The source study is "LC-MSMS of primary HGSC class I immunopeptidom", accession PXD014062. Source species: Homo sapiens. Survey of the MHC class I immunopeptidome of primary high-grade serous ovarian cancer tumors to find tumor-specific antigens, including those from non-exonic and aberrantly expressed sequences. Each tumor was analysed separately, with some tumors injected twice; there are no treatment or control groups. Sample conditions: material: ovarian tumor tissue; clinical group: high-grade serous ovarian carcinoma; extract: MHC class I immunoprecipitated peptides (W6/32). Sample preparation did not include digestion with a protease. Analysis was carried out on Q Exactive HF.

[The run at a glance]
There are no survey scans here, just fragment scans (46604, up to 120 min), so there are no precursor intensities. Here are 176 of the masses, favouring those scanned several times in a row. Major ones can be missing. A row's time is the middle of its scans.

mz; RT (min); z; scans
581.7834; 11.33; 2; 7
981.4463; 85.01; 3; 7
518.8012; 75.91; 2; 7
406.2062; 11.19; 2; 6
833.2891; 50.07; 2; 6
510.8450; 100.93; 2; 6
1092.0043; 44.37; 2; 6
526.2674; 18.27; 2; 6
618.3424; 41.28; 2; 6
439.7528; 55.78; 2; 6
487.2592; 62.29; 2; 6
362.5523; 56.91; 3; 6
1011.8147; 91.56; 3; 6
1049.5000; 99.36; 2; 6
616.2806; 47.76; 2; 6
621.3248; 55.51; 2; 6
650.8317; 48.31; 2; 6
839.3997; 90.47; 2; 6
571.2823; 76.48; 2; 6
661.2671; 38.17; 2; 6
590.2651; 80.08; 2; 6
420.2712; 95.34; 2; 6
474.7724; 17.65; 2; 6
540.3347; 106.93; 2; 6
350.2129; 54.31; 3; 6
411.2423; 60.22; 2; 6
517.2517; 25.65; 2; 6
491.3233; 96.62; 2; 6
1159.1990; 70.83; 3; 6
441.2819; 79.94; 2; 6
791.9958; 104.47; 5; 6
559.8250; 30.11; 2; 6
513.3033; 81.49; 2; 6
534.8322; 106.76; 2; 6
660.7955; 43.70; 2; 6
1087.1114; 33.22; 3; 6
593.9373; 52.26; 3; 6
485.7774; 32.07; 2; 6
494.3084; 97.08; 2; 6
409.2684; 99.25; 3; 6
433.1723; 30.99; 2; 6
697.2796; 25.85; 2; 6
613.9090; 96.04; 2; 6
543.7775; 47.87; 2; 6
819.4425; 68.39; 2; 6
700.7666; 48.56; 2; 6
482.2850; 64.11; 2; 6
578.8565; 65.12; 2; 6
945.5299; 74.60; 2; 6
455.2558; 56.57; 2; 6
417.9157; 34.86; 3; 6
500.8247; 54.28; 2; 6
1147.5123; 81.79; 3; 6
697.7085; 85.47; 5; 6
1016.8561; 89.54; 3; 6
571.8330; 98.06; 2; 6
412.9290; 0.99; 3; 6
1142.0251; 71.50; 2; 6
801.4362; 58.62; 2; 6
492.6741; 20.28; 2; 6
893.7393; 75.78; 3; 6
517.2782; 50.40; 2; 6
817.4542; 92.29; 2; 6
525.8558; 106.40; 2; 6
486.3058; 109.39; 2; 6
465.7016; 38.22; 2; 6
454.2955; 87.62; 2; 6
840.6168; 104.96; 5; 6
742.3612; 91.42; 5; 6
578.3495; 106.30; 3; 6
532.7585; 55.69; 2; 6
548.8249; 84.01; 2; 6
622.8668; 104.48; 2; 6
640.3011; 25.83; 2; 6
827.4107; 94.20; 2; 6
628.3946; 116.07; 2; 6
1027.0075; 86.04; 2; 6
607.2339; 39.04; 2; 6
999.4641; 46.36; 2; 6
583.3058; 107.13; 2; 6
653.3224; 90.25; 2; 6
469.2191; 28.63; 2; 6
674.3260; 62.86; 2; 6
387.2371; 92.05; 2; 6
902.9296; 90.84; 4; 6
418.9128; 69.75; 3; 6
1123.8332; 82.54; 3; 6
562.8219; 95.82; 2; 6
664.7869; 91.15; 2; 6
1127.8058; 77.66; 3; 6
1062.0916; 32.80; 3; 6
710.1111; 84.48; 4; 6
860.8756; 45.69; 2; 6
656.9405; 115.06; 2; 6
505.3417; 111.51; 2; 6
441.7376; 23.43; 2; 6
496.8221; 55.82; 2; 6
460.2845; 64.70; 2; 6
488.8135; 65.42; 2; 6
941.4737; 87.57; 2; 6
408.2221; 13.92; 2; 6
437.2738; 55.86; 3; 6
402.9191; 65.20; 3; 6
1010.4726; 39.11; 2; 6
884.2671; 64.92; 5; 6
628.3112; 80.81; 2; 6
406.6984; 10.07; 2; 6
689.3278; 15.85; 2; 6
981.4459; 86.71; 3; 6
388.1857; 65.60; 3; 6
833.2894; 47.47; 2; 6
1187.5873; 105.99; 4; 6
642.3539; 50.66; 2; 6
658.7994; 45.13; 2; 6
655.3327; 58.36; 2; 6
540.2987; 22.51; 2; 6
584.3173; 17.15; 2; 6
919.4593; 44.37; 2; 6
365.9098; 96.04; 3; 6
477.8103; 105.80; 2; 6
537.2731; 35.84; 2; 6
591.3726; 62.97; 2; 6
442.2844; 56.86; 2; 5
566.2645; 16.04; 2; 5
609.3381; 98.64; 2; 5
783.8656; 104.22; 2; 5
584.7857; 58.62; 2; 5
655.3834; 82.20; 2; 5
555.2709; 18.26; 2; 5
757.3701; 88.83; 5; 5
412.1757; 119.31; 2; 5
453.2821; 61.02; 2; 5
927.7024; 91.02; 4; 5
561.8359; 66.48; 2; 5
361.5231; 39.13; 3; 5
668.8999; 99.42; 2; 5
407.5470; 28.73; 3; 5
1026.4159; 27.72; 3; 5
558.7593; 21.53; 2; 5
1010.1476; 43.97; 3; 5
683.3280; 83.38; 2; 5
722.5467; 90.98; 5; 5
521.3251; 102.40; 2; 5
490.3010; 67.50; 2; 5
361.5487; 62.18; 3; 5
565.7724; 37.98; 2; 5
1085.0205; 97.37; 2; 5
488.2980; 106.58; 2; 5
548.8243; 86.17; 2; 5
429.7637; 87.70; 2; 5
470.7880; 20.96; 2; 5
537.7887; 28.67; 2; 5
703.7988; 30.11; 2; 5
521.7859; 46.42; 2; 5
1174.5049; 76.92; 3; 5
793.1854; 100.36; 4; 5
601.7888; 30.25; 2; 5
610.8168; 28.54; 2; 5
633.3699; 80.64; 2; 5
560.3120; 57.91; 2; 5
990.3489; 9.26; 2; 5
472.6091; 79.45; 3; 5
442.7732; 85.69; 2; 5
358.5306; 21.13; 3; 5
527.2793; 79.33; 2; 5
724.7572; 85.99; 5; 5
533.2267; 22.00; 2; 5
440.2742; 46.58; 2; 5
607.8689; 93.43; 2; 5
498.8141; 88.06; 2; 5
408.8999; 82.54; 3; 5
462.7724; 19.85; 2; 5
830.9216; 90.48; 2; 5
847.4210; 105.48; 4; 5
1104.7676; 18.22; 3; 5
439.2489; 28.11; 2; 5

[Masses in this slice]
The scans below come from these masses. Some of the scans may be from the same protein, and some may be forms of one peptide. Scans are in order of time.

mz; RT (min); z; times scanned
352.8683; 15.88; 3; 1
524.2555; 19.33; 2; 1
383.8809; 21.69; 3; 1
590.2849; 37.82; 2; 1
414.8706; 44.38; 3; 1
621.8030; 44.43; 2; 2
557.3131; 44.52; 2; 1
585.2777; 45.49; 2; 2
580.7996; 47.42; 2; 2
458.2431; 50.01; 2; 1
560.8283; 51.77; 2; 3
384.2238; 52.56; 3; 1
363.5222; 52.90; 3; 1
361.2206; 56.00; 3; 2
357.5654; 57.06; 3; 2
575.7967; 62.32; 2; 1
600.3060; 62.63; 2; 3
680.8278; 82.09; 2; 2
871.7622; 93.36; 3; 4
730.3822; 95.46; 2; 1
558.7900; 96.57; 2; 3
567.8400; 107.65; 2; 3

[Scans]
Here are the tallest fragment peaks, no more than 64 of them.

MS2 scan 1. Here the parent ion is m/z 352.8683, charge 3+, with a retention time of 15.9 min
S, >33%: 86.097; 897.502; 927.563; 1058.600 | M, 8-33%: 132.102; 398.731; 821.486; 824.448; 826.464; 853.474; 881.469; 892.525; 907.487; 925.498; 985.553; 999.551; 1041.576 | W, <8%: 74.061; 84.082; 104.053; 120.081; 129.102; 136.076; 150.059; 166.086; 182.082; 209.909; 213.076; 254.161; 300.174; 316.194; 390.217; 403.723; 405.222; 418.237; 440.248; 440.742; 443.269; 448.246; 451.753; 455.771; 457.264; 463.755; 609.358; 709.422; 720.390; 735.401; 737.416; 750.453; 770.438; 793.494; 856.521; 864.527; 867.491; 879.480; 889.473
ID: APRQRQSTL - 99%
Source protein: Matrix metalloproteinase-9 (MMP9, P14780)
Peak annotations: 897.50 = a8, 86.10 = imm L/I, 907.49 = b8-H2O, 925.50 = b8, 985.55 = y8, 132.10 = y1, 824.45 = b7, 737.42 = b6, 403.72 = b7-H2O^2, 609.36 = b5, 74.06 = imm T, 709.42 = a6, 720.39 = b6-NH3

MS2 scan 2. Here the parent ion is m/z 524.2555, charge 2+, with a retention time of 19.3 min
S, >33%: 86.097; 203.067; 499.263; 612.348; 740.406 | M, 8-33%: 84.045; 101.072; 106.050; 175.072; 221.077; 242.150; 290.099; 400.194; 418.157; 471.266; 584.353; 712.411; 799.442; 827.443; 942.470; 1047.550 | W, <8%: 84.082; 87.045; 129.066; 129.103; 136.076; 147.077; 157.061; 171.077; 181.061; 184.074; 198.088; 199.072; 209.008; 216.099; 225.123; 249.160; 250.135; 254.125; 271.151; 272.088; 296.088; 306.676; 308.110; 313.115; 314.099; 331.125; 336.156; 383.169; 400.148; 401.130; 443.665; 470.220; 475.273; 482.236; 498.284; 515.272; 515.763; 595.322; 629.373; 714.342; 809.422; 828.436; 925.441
ID: NREVIQSDS - 99%
Source protein: Protein disulfide-isomerase A6 (PDIA6, Q15084)
Peak annotations: 612.35 = b5, 499.26 = b4, 740.41 = b6, 203.07 = y2-H2O, 86.10 = imm L/I, 584.35 = a5, 101.07 = imm Q, 290.10 = y3-H2O, 106.05 = y1, 221.08 = y2, 712.41 = a6, 471.27 = a4, 827.44 = b7, 799.44 = a7, 84.05 = imm E-H2O, 942.47 = b8, 418.16 = y4-H2O, 242.15 = internal IQ, 400.19 = b3, 313.12 = internal QSD-H2O, 308.11 = y3, 331.13 = internal QSD, 306.68 = b5^2, 809.42 = b7-H2O, 216.10 = internal QS, 482.24 = b4-NH3, 198.09 = internal QS-H2O, 271.15 = b2, 595.32 = b5-NH3, 383.17 = b3-NH3, 254.13 = b2-NH3, 925.44 = b8-NH3, 250.14 = b4^2

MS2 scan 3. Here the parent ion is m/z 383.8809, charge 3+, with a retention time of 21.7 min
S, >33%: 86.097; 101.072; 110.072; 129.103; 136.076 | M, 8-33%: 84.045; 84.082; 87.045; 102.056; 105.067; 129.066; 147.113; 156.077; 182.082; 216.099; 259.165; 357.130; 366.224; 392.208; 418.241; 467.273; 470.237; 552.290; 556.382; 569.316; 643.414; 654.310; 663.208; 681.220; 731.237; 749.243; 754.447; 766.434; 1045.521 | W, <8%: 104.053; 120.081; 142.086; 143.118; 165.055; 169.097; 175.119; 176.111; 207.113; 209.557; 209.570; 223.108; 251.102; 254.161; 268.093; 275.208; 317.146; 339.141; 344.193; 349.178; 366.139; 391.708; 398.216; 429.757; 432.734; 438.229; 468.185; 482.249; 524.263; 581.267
ID: GAYSQSPAIKK - 99%
Source protein: DDB1- and CUL4-associated factor 1 (DCAF1, Q9Y4B6)
Peak annotations: 136.08 = imm Y, 86.10 = imm L/I, 129.10 = y1-H2O, 101.07 = a2, 84.08 = imm K-NH3, 643.41 = y6, 84.05 = imm Q-NH3, 556.38 = y5, 754.45 = y7-NH3, 129.07 = b2, 147.11 = y1, 275.21 = y2, 429.76 = y8^2

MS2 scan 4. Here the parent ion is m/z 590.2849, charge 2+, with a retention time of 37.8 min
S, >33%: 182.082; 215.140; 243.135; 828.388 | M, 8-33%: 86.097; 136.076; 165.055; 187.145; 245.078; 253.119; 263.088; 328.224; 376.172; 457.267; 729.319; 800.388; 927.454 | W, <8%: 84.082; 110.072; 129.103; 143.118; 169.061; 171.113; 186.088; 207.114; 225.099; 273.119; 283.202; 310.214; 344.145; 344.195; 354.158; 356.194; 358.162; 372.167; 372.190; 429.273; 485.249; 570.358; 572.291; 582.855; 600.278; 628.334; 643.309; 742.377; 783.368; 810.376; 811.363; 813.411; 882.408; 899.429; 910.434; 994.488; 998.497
ID: GQNGKDEVVAY - 99%
Source protein: Nuclear pore complex protein Nup88 (NUP88, Q99567)
Peak annotations: 828.39 = b8, 182.08 = y1, 253.12 = y2, 927.45 = b9, 136.08 = imm Y, 800.39 = a8, 729.32 = b7, 186.09 = b2, 811.36 = b8-NH3, 910.43 = b9-NH3, 485.25 = b5, 998.50 = b10, 84.08 = imm K-NH3, 169.06 = b2-NH3, 344.15 = internal DEV, 810.38 = b8-H2O, 994.49 = y9, 600.28 = b6

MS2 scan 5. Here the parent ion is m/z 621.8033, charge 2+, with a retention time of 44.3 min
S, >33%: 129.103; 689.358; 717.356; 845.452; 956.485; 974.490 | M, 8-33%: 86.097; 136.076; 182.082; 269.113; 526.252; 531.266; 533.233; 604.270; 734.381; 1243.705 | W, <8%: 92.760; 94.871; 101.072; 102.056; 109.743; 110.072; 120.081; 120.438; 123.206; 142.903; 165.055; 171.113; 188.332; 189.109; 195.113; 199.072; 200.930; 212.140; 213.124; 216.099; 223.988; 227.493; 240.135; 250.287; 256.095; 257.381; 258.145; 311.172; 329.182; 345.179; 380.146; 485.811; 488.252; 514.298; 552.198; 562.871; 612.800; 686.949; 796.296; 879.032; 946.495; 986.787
ID: RMMNAIKESY - 99%
Source protein: Polycomb protein EED (EED, O75530)
Peak annotations: 717.36 = b6, 974.49 = b8, 689.36 = a6, 845.45 = b7, 956.49 = b8-H2O, 604.27 = b5, 182.08 = y1, 86.10 = imm L/I, 136.08 = imm Y, 531.27 = b9^2, 526.25 = y4, 533.23 = b4, 269.11 = y2, 612.80 = prec-H2O^2, 240.14 = internal KE-H2O, 946.50 = a8, 380.15 = y3-H2O, 102.06 = imm E, 345.18 = internal KES, 258.15 = internal KE

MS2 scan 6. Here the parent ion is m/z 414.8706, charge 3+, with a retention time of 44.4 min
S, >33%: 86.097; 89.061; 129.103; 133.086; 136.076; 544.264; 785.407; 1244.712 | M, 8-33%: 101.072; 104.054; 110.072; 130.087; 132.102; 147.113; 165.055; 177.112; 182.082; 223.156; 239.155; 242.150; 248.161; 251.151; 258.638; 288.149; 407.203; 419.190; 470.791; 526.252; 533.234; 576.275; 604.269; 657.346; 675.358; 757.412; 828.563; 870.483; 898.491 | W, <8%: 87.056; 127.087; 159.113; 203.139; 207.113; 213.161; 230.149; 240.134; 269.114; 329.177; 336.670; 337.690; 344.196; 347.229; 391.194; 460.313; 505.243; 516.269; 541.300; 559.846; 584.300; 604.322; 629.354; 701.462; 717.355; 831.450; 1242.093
Same neutral mass as scan 5, at another charge and at about the same time. The peaks in common include scan 5's b4, b5, b6, y1, y2 and y4.
ID: RMMNAIKESY - 99%
Source protein: Polycomb protein EED (EED, O75530)
Peak annotations: 86.10 = imm L/I, 136.08 = imm Y, 533.23 = b4, 526.25 = y4, 182.08 = y1, 604.27 = b5, 419.19 = b3, 288.15 = b2, 104.05 = imm M, 576.28 = a5, 87.06 = imm N, 717.36 = b6, 391.19 = a3, 269.11 = y2
Probable second peptide in the scan: RSYHLQIVTK, charge 3, m/z 415.57; its peaks: 147.11 = y1, 248.16 = y2, 347.23 = y3, 407.20 = b3, 460.31 = y4, 544.26 = b4, 657.35 = b5, 701.46 = y6, 785.41 = b6, 898.49 = b7

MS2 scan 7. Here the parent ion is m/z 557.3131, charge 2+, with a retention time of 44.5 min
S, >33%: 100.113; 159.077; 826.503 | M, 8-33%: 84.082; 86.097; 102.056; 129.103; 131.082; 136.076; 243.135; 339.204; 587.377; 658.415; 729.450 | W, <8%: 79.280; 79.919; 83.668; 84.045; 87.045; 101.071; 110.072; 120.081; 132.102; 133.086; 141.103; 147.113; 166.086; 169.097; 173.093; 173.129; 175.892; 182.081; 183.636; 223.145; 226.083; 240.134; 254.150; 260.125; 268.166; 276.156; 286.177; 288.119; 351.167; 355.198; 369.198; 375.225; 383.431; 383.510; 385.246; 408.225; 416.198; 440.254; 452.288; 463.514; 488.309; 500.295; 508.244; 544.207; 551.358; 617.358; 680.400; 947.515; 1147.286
ID: SAEPAAVIVEK - 99%
Source protein: Poly(A) polymerase gamma (PAPOLG, Q9BWT3)
Peak annotations: 826.50 = y8, 159.08 = b2, 131.08 = a2, 729.45 = y7, 86.10 = imm L/I, 84.08 = imm K-NH3, 102.06 = imm E, 129.10 = y1-H2O, 658.42 = y6, 339.20 = internal PAAV, 587.38 = y5, 84.05 = imm E-H2O, 288.12 = b3, 488.31 = y4, 452.29 = internal PAAVI, 375.23 = y3, 551.36 = internal PAAVIV, 240.13 = internal PAA, 169.10 = internal PA, 141.10 = internal PA-CO, 147.11 = y1, 276.16 = y2, 260.13 = a3

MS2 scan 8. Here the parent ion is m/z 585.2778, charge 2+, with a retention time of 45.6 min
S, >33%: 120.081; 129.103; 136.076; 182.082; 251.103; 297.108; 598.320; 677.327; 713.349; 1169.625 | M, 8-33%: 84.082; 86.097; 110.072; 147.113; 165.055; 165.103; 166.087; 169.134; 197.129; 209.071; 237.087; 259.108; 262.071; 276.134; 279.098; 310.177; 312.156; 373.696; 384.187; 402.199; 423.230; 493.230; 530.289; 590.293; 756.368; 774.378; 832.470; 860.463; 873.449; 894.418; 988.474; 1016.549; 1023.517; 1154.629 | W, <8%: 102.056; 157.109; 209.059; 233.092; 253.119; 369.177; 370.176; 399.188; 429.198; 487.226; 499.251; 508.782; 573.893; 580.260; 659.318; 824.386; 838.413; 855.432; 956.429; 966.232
ID: FQKGESPVDY - 99%
Source protein: Protein disulfide-isomerase A6 (PDIA6, Q15084)
Peak annotations: 297.11 = y2, 120.08 = imm F, 182.08 = y1, 136.08 = imm Y, 677.33 = b6, 873.45 = b8, 276.13 = b2, 774.38 = b7, 894.42 = y8, 988.47 = b9, 756.37 = b7-H2O, 279.10 = y2-H2O, 312.16 = internal PVD, 84.08 = imm K-NH3, 169.13 = internal PV-CO, 259.11 = b2-NH3, 590.29 = b5, 493.23 = y4, 197.13 = internal PV, 402.20 = internal KGES, 399.19 = internal SPVD, 855.43 = b8-H2O, 659.32 = b6-H2O, 102.06 = imm E, 580.26 = y5

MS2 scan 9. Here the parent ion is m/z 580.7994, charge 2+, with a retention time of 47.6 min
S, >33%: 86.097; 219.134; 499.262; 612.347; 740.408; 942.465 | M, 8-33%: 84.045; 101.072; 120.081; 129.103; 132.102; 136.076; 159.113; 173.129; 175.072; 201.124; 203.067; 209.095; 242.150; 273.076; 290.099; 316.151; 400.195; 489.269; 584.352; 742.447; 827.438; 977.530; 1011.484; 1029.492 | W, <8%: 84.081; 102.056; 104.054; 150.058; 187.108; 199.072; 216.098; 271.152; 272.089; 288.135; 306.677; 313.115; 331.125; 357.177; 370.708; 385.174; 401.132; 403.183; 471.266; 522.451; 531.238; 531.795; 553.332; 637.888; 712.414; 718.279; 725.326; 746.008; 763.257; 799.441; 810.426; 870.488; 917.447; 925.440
Compared with scan 2, the neutral mass is about 113.09 Da heavier. The peaks in common include that scan's b2, b3, b4, b5, b5^2, b6, b7 and b8. Moved by the same mass: that scan's y1 to 219.13 (y2 here).
ID: NREVIQSDSL - 99%
Source protein: Protein disulfide-isomerase A6 (PDIA6, Q15084)
Peak annotations: 612.35 = b5, 740.41 = b6, 942.47 = b8, 499.26 = b4, 86.10 = imm L/I, 219.13 = y2, 827.44 = b7, 132.10 = y1, 203.07 = internal SD, 1011.48 = b9-H2O, 1029.49 = b9, 584.35 = a5, 201.12 = y2-H2O, 290.10 = internal SDS, 101.07 = imm Q, 242.15 = internal IQ, 175.07 = internal SD-CO, 84.05 = imm E-H2O, 316.15 = y3-H2O, 400.20 = b3, 370.71 = b6^2, 272.09 = internal SDS-H2O, 925.44 = b8-NH3, 471.27 = a4, 712.41 = a6, 799.44 = a7, 313.12 = internal QSD-H2O, 531.24 = y5-H2O, 216.10 = internal QS, 403.18 = y4-H2O, 271.15 = b2, 102.06 = imm E, 306.68 = b5^2, 331.13 = internal QSD

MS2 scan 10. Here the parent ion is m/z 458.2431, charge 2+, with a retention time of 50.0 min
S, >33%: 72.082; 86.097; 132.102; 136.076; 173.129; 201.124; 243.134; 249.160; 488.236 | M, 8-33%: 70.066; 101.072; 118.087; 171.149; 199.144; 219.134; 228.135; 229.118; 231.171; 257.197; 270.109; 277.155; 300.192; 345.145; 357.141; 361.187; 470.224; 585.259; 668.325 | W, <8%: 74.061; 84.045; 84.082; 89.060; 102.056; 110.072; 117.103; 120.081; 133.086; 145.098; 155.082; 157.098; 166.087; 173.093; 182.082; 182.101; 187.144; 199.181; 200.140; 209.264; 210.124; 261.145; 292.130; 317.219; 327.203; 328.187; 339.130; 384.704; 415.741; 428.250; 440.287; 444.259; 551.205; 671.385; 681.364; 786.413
ID: TVVQPGDSL - 95%
Source protein: FERM domain-containing protein 8 (FRMD8, Q9BZ67)
Peak annotations: 86.10 = imm L/I, 173.13 = a2, 201.12 = b2, 132.10 = y1, 72.08 = imm V, 488.24 = y5, 219.13 = y2, 70.07 = imm P, 228.14 = internal VQ, 199.14 = internal VV, 357.14 = internal PGDS, 470.22 = y5-H2O, 270.11 = internal PGD, 171.15 = internal VV-CO, 300.19 = b3, 101.07 = imm Q, 428.25 = b4, 200.14 = internal VQ-CO, 84.05 = imm Q-NH3, 155.08 = internal PG, 74.06 = a1, 327.20 = internal VVQ

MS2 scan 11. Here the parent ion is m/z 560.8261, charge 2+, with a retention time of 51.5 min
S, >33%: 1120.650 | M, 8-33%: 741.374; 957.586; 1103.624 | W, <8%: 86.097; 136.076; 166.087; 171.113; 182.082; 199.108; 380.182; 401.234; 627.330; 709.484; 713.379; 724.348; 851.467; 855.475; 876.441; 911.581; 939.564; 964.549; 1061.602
ID: RLVAIRTEY - 90%
Source protein: Plectin (PLEC, Q15149)
Peak annotations: 1120.65 = prec, 136.08 = imm Y, 182.08 = y1, 964.55 = y8, 851.47 = y7, 86.10 = imm L/I, 709.48 = b6

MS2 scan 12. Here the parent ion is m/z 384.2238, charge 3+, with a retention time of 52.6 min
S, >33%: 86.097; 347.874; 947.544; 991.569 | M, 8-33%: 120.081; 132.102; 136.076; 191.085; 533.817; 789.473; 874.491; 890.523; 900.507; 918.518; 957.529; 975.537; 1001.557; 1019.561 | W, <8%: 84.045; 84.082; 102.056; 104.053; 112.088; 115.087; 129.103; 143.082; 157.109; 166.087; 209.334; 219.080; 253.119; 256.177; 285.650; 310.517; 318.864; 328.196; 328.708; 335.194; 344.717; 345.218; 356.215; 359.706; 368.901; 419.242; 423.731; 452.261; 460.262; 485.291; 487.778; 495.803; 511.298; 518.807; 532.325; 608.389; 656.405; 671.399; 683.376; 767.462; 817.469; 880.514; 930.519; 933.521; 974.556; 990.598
ID: RVYLRETTL - 99%
Source protein: ATP-dependent RNA helicase DHX29 (DHX29, Q7Z478)
Peak annotations: 991.57 = a8, 86.10 = imm L/I, 132.10 = y1, 1001.56 = b8-H2O, 890.52 = a7, 1019.56 = b8, 900.51 = b7-H2O, 136.08 = imm Y, 918.52 = b7, 789.47 = a6, 817.47 = b6, 419.24 = b3, 344.72 = b5^2, 102.06 = imm E, 256.18 = b2, 112.09 = imm R-NH3, 84.05 = imm E-H2O, 671.40 = b5-NH3, 532.33 = b4

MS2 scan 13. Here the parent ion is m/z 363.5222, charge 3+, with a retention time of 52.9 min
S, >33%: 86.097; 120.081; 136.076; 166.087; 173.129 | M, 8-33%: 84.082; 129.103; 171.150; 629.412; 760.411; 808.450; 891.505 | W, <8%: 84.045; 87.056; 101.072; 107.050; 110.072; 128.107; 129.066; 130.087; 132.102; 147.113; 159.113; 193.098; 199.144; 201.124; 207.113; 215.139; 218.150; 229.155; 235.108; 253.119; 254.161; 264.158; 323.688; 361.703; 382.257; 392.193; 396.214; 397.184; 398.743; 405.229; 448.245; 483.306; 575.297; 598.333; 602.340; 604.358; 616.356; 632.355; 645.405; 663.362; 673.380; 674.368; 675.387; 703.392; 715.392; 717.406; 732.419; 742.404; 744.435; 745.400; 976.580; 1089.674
ID: RPKYAGYSF - 99%
Source protein: Mitogen-activated protein kinase 8 (MAPK8, P45983)
Peak annotations: 120.08 = imm F, 136.08 = imm Y, 166.09 = y1, 84.08 = imm K-NH3, 235.11 = y2-H2O, 254.16 = b2, 673.38 = b6, 253.12 = y2, 616.36 = b5, 264.16 = b4-H2O^2, 382.26 = b3

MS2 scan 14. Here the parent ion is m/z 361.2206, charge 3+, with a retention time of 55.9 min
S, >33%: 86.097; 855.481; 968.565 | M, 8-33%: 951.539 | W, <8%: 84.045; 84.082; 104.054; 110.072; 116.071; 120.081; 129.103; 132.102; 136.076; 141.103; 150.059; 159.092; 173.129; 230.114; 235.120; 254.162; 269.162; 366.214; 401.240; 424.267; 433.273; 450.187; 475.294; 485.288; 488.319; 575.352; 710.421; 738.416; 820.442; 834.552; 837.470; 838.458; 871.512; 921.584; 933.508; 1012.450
ID: IPREQGLRL - 65%
Source protein: Plectin (PLEC, Q15149), if the peptide is right
Peak annotations: 968.57 = y8, 86.10 = imm L/I, 951.54 = y8-NH3, 132.10 = y1, 933.51 = b8-NH3, 871.51 = y7, 254.16 = internal PR, 84.05 = imm E-H2O

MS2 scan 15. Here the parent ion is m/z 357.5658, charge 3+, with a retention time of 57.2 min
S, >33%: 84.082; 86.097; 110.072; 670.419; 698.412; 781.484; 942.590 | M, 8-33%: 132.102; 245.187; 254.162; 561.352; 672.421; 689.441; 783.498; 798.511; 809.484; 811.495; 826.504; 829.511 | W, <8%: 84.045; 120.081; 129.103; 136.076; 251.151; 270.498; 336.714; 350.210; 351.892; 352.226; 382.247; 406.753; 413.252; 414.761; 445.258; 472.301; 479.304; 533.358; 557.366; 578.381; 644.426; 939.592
ID: not identified

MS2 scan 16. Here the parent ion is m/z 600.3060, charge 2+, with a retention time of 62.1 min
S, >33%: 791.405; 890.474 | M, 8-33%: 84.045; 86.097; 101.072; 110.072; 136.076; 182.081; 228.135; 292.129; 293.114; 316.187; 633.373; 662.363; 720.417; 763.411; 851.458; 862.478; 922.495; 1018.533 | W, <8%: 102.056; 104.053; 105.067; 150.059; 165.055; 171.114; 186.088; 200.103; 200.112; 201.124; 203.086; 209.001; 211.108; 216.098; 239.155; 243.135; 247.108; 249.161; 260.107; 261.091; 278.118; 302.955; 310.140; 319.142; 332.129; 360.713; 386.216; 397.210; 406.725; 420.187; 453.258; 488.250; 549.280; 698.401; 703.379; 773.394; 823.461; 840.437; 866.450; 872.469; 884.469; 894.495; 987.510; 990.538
ID: TQRYLEVQY - 99%
Source protein: Cell adhesion molecule 1 (CADM1, Q9BY67)
Peak annotations: 791.41 = b6, 890.47 = b7, 292.13 = y2-H2O, 293.11 = y2-NH3, 182.08 = y1, 862.48 = a7, 101.07 = imm Q, 1018.53 = b8, 136.08 = imm Y, 662.36 = b5, 86.10 = imm L/I, 84.05 = imm E-H2O, 228.14 = internal VQ, 763.41 = a6, 990.54 = a8, 310.14 = y2, 549.28 = b4, 386.22 = b3, 102.06 = imm E, 872.47 = b7-H2O, 773.39 = b6-H2O, 243.14 = internal LE

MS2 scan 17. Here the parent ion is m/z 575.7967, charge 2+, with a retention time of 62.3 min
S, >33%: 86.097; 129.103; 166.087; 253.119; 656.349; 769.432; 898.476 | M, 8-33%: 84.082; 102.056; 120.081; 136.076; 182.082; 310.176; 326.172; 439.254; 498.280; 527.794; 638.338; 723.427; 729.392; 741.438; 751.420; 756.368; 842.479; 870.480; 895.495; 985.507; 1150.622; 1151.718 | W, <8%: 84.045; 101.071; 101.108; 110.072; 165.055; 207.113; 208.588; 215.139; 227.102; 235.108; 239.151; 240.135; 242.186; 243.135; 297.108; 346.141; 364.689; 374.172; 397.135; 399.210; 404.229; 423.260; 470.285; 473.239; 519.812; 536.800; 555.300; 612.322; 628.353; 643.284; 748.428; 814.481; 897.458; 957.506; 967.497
ID: RQNVGTLESF - 99%
Source protein: Aftiphilin (AFTPH, Q6ULP2)
Peak annotations: 898.48 = b8, 769.43 = b7, 166.09 = y1, 253.12 = y2, 86.10 = imm L/I, 656.35 = b6, 120.08 = imm F, 870.48 = a8, 741.44 = a7, 638.34 = b6-H2O, 985.51 = b9, 498.28 = b4, 751.42 = b7-H2O, 102.06 = imm E, 243.14 = internal LE, 235.11 = y2-H2O, 470.29 = a4, 555.30 = b5, 957.51 = a9, 628.35 = a6, 967.50 = b9-H2O, 84.05 = imm E-H2O, 399.21 = b3, 101.07 = imm Q, 215.14 = internal TL
Probable second peptide in the scan: KQFPEVIKY, charge 2, m/z 576.33; its peaks: 182.08 = y1, 310.18 = y2, 404.23 = b3, 423.26 = y3, 729.39 = b6, 748.43 = y6, 842.48 = b7, 895.50 = y7

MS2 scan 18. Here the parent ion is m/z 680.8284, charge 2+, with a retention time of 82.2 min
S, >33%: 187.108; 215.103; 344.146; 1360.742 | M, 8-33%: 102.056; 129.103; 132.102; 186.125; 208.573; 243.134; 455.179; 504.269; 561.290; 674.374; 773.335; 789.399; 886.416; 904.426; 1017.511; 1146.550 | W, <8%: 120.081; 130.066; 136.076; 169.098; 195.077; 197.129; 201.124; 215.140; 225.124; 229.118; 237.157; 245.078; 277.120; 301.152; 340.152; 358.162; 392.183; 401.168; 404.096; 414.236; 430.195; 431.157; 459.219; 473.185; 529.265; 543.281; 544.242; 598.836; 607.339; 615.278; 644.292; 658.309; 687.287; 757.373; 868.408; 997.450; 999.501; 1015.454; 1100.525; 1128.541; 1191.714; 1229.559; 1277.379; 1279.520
ID: DVELDDLGKDEL - 99%
Source protein: Protein disulfide-isomerase A6 (PDIA6, Q15084)
Peak annotations: 187.11 = a2, 215.10 = b2, 344.15 = b3, 904.43 = y8, 561.29 = y5, 1017.51 = y9, 674.37 = y6, 789.40 = y7, 886.42 = y8-H2O, 1146.55 = y10, 186.13 = internal GK, 132.10 = y1, 243.13 = y2-H2O, 504.27 = y4, 102.06 = imm E, 245.08 = internal DE, 615.28 = b11^2, 430.20 = internal GKDE, 543.28 = y5-H2O, 301.15 = internal GKD, 1128.54 = y10-H2O, 999.50 = y9-H2O, 1100.53 = b10, 414.24 = internal DLGK, 1229.56 = b11, 401.17 = internal DDLG, 687.29 = b6, 201.12 = internal VE-CO, 358.16 = y3-H2O, 229.12 = internal VE

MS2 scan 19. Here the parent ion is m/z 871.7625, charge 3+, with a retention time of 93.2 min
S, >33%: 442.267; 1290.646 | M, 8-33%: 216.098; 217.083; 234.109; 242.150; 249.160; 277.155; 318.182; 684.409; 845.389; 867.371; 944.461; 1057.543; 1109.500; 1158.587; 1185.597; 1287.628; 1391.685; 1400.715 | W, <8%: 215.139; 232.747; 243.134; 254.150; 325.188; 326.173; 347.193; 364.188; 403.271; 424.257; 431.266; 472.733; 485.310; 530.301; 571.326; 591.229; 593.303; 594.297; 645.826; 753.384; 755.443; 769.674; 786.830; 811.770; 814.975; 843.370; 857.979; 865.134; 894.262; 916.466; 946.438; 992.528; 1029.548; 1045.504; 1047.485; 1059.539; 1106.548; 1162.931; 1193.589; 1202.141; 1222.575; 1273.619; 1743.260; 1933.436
ID: LYSSSDDVIELTPSNFNREVIQS - 99%
Source protein: Protein disulfide-isomerase A6 (PDIA6, Q15084)
Peak annotations: 1290.65 = y11, 216.10 = y2-H2O, 249.16 = a2, 234.11 = y2, 1109.50 = b10, 217.08 = y2-NH3, 867.37 = b8, 242.15 = internal IQ, 1391.69 = y12, 277.16 = b2, 1273.62 = y11-NH3, 1193.59 = y10, 1106.55 = y9, 992.53 = y8, 347.19 = y3, 243.13 = internal IE, 1222.58 = b11, 215.14 = internal LT, 645.83 = y11^2, 364.19 = b3

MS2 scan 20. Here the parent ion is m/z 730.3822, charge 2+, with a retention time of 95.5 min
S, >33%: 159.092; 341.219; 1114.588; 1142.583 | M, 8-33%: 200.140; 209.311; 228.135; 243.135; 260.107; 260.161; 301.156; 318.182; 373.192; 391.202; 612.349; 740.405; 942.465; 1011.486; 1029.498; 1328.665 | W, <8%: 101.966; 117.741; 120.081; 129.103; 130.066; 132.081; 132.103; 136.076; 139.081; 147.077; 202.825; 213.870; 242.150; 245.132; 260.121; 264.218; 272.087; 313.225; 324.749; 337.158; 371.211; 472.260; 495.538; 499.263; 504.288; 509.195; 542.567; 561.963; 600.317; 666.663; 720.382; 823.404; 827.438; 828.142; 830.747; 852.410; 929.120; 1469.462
Compared with scan 9, the neutral mass is about 299.17 Da heavier. Shared peaks include that scan's b4, b5, b6, b7, b8, b9 and y1.
ID: NREVIQSDSLWL - 99%
Source protein: Protein disulfide-isomerase A6 (PDIA6, Q15084)
Peak annotations: 1142.58 = b10, 159.09 = imm W, 1114.59 = a10, 341.22 = internal VIQ, 1011.49 = b9-H2O, 1029.50 = b9, 318.18 = y2, 1328.67 = b11, 740.41 = b6, 942.47 = b8, 612.35 = b5, 827.44 = b7, 242.15 = internal IQ, 499.26 = b4, 132.10 = y1

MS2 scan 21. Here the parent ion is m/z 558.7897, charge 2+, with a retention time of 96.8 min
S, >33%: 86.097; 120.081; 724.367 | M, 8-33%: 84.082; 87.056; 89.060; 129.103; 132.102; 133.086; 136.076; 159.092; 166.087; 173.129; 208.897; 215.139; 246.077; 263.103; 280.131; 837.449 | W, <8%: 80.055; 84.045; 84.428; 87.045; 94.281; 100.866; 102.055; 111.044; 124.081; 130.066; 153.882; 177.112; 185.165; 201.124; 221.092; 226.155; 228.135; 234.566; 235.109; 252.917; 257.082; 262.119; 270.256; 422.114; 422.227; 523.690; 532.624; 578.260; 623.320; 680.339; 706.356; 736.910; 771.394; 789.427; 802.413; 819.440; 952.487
ID: KPYSFTINF - 99%
Source protein: Nucleoside diphosphate-linked moiety X motif 6 (NUDT6, P53370)
Peak annotations: 86.10 = imm L/I, 120.08 = imm F, 724.37 = b6, 166.09 = y1, 837.45 = b7, 215.14 = internal TI, 280.13 = y2, 263.10 = y2-NH3, 87.06 = imm N, 136.08 = imm Y, 84.08 = imm K-NH3, 706.36 = b6-H2O, 819.44 = b7-H2O, 623.32 = b5, 228.14 = internal IN, 262.12 = y2-H2O, 226.16 = b2, 235.11 = internal SF

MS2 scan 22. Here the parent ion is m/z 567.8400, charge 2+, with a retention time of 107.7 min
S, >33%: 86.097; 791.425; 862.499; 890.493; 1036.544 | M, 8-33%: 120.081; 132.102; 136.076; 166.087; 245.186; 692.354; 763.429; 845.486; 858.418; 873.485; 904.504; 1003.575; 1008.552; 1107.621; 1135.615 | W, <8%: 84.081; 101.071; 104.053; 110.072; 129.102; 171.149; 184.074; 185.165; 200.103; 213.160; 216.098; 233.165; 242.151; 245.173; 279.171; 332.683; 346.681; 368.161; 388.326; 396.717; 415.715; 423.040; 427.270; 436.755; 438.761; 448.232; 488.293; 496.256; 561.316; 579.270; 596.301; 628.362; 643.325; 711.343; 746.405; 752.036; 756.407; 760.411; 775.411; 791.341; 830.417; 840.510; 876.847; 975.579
ID: YQRMLVVLL - 95%
Source protein: Annexin A5 (ANXA5, P08758)
Peak annotations: 890.49 = b7, 86.10 = imm L/I, 791.43 = b6, 862.50 = a7, 763.43 = a6, 245.19 = y2, 1003.58 = b8, 132.10 = y1, 136.08 = imm Y, 692.35 = b5, 185.17 = internal LV-CO, 213.16 = internal LV, 975.58 = a8, 448.23 = b3, 346.68 = b5^2, 579.27 = b4, 104.05 = imm M, 101.07 = imm Q

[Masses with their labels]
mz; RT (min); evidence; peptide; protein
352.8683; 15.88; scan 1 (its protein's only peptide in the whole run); APRQRQSTL; MMP9 (rests on one peptide)
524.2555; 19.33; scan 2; NREVIQSDS; PDIA6
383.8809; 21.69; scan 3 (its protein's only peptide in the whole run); GAYSQSPAIKK; DCAF1 (rests on one peptide)
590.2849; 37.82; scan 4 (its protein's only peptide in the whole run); GQNGKDEVVAY; NUP88 (rests on one peptide)
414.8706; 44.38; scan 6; RMMNAIKESY; EED
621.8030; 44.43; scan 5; RMMNAIKESY; EED
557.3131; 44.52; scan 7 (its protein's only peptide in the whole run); SAEPAAVIVEK; PAPOLG (rests on one peptide)
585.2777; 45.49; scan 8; FQKGESPVDY; PDIA6
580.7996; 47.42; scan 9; NREVIQSDSL; PDIA6
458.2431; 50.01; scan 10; TVVQPGDSL; FRMD8
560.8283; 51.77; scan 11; RLVAIRTEY; PLEC
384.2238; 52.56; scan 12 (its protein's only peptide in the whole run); RVYLRETTL; DHX29 (rests on one peptide)
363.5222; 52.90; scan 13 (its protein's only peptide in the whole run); RPKYAGYSF; MAPK8 (rests on one peptide)
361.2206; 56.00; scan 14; IPREQGLRL (uncertain); PLEC, if the peptide is right
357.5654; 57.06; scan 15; unknown; -
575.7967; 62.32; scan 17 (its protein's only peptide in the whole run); RQNVGTLESF; AFTPH (rests on one peptide)
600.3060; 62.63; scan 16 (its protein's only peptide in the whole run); TQRYLEVQY; CADM1 (rests on one peptide)
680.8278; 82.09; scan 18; DVELDDLGKDEL; PDIA6
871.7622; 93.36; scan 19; LYSSSDDVIELTPSNFNREVIQS; PDIA6
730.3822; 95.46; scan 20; NREVIQSDSLWL; PDIA6
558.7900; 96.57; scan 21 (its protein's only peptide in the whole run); KPYSFTINF; NUDT6 (rests on one peptide)
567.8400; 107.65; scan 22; YQRMLVVLL; ANXA5

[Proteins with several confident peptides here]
- Scans 2, 8, 9, 18, 19 and 20: 6 peptides of Protein disulfide-isomerase A6 (PDIA6, Q15084). These scans cover residues 20-47, 243-252 and 429-440 of its 440 residues.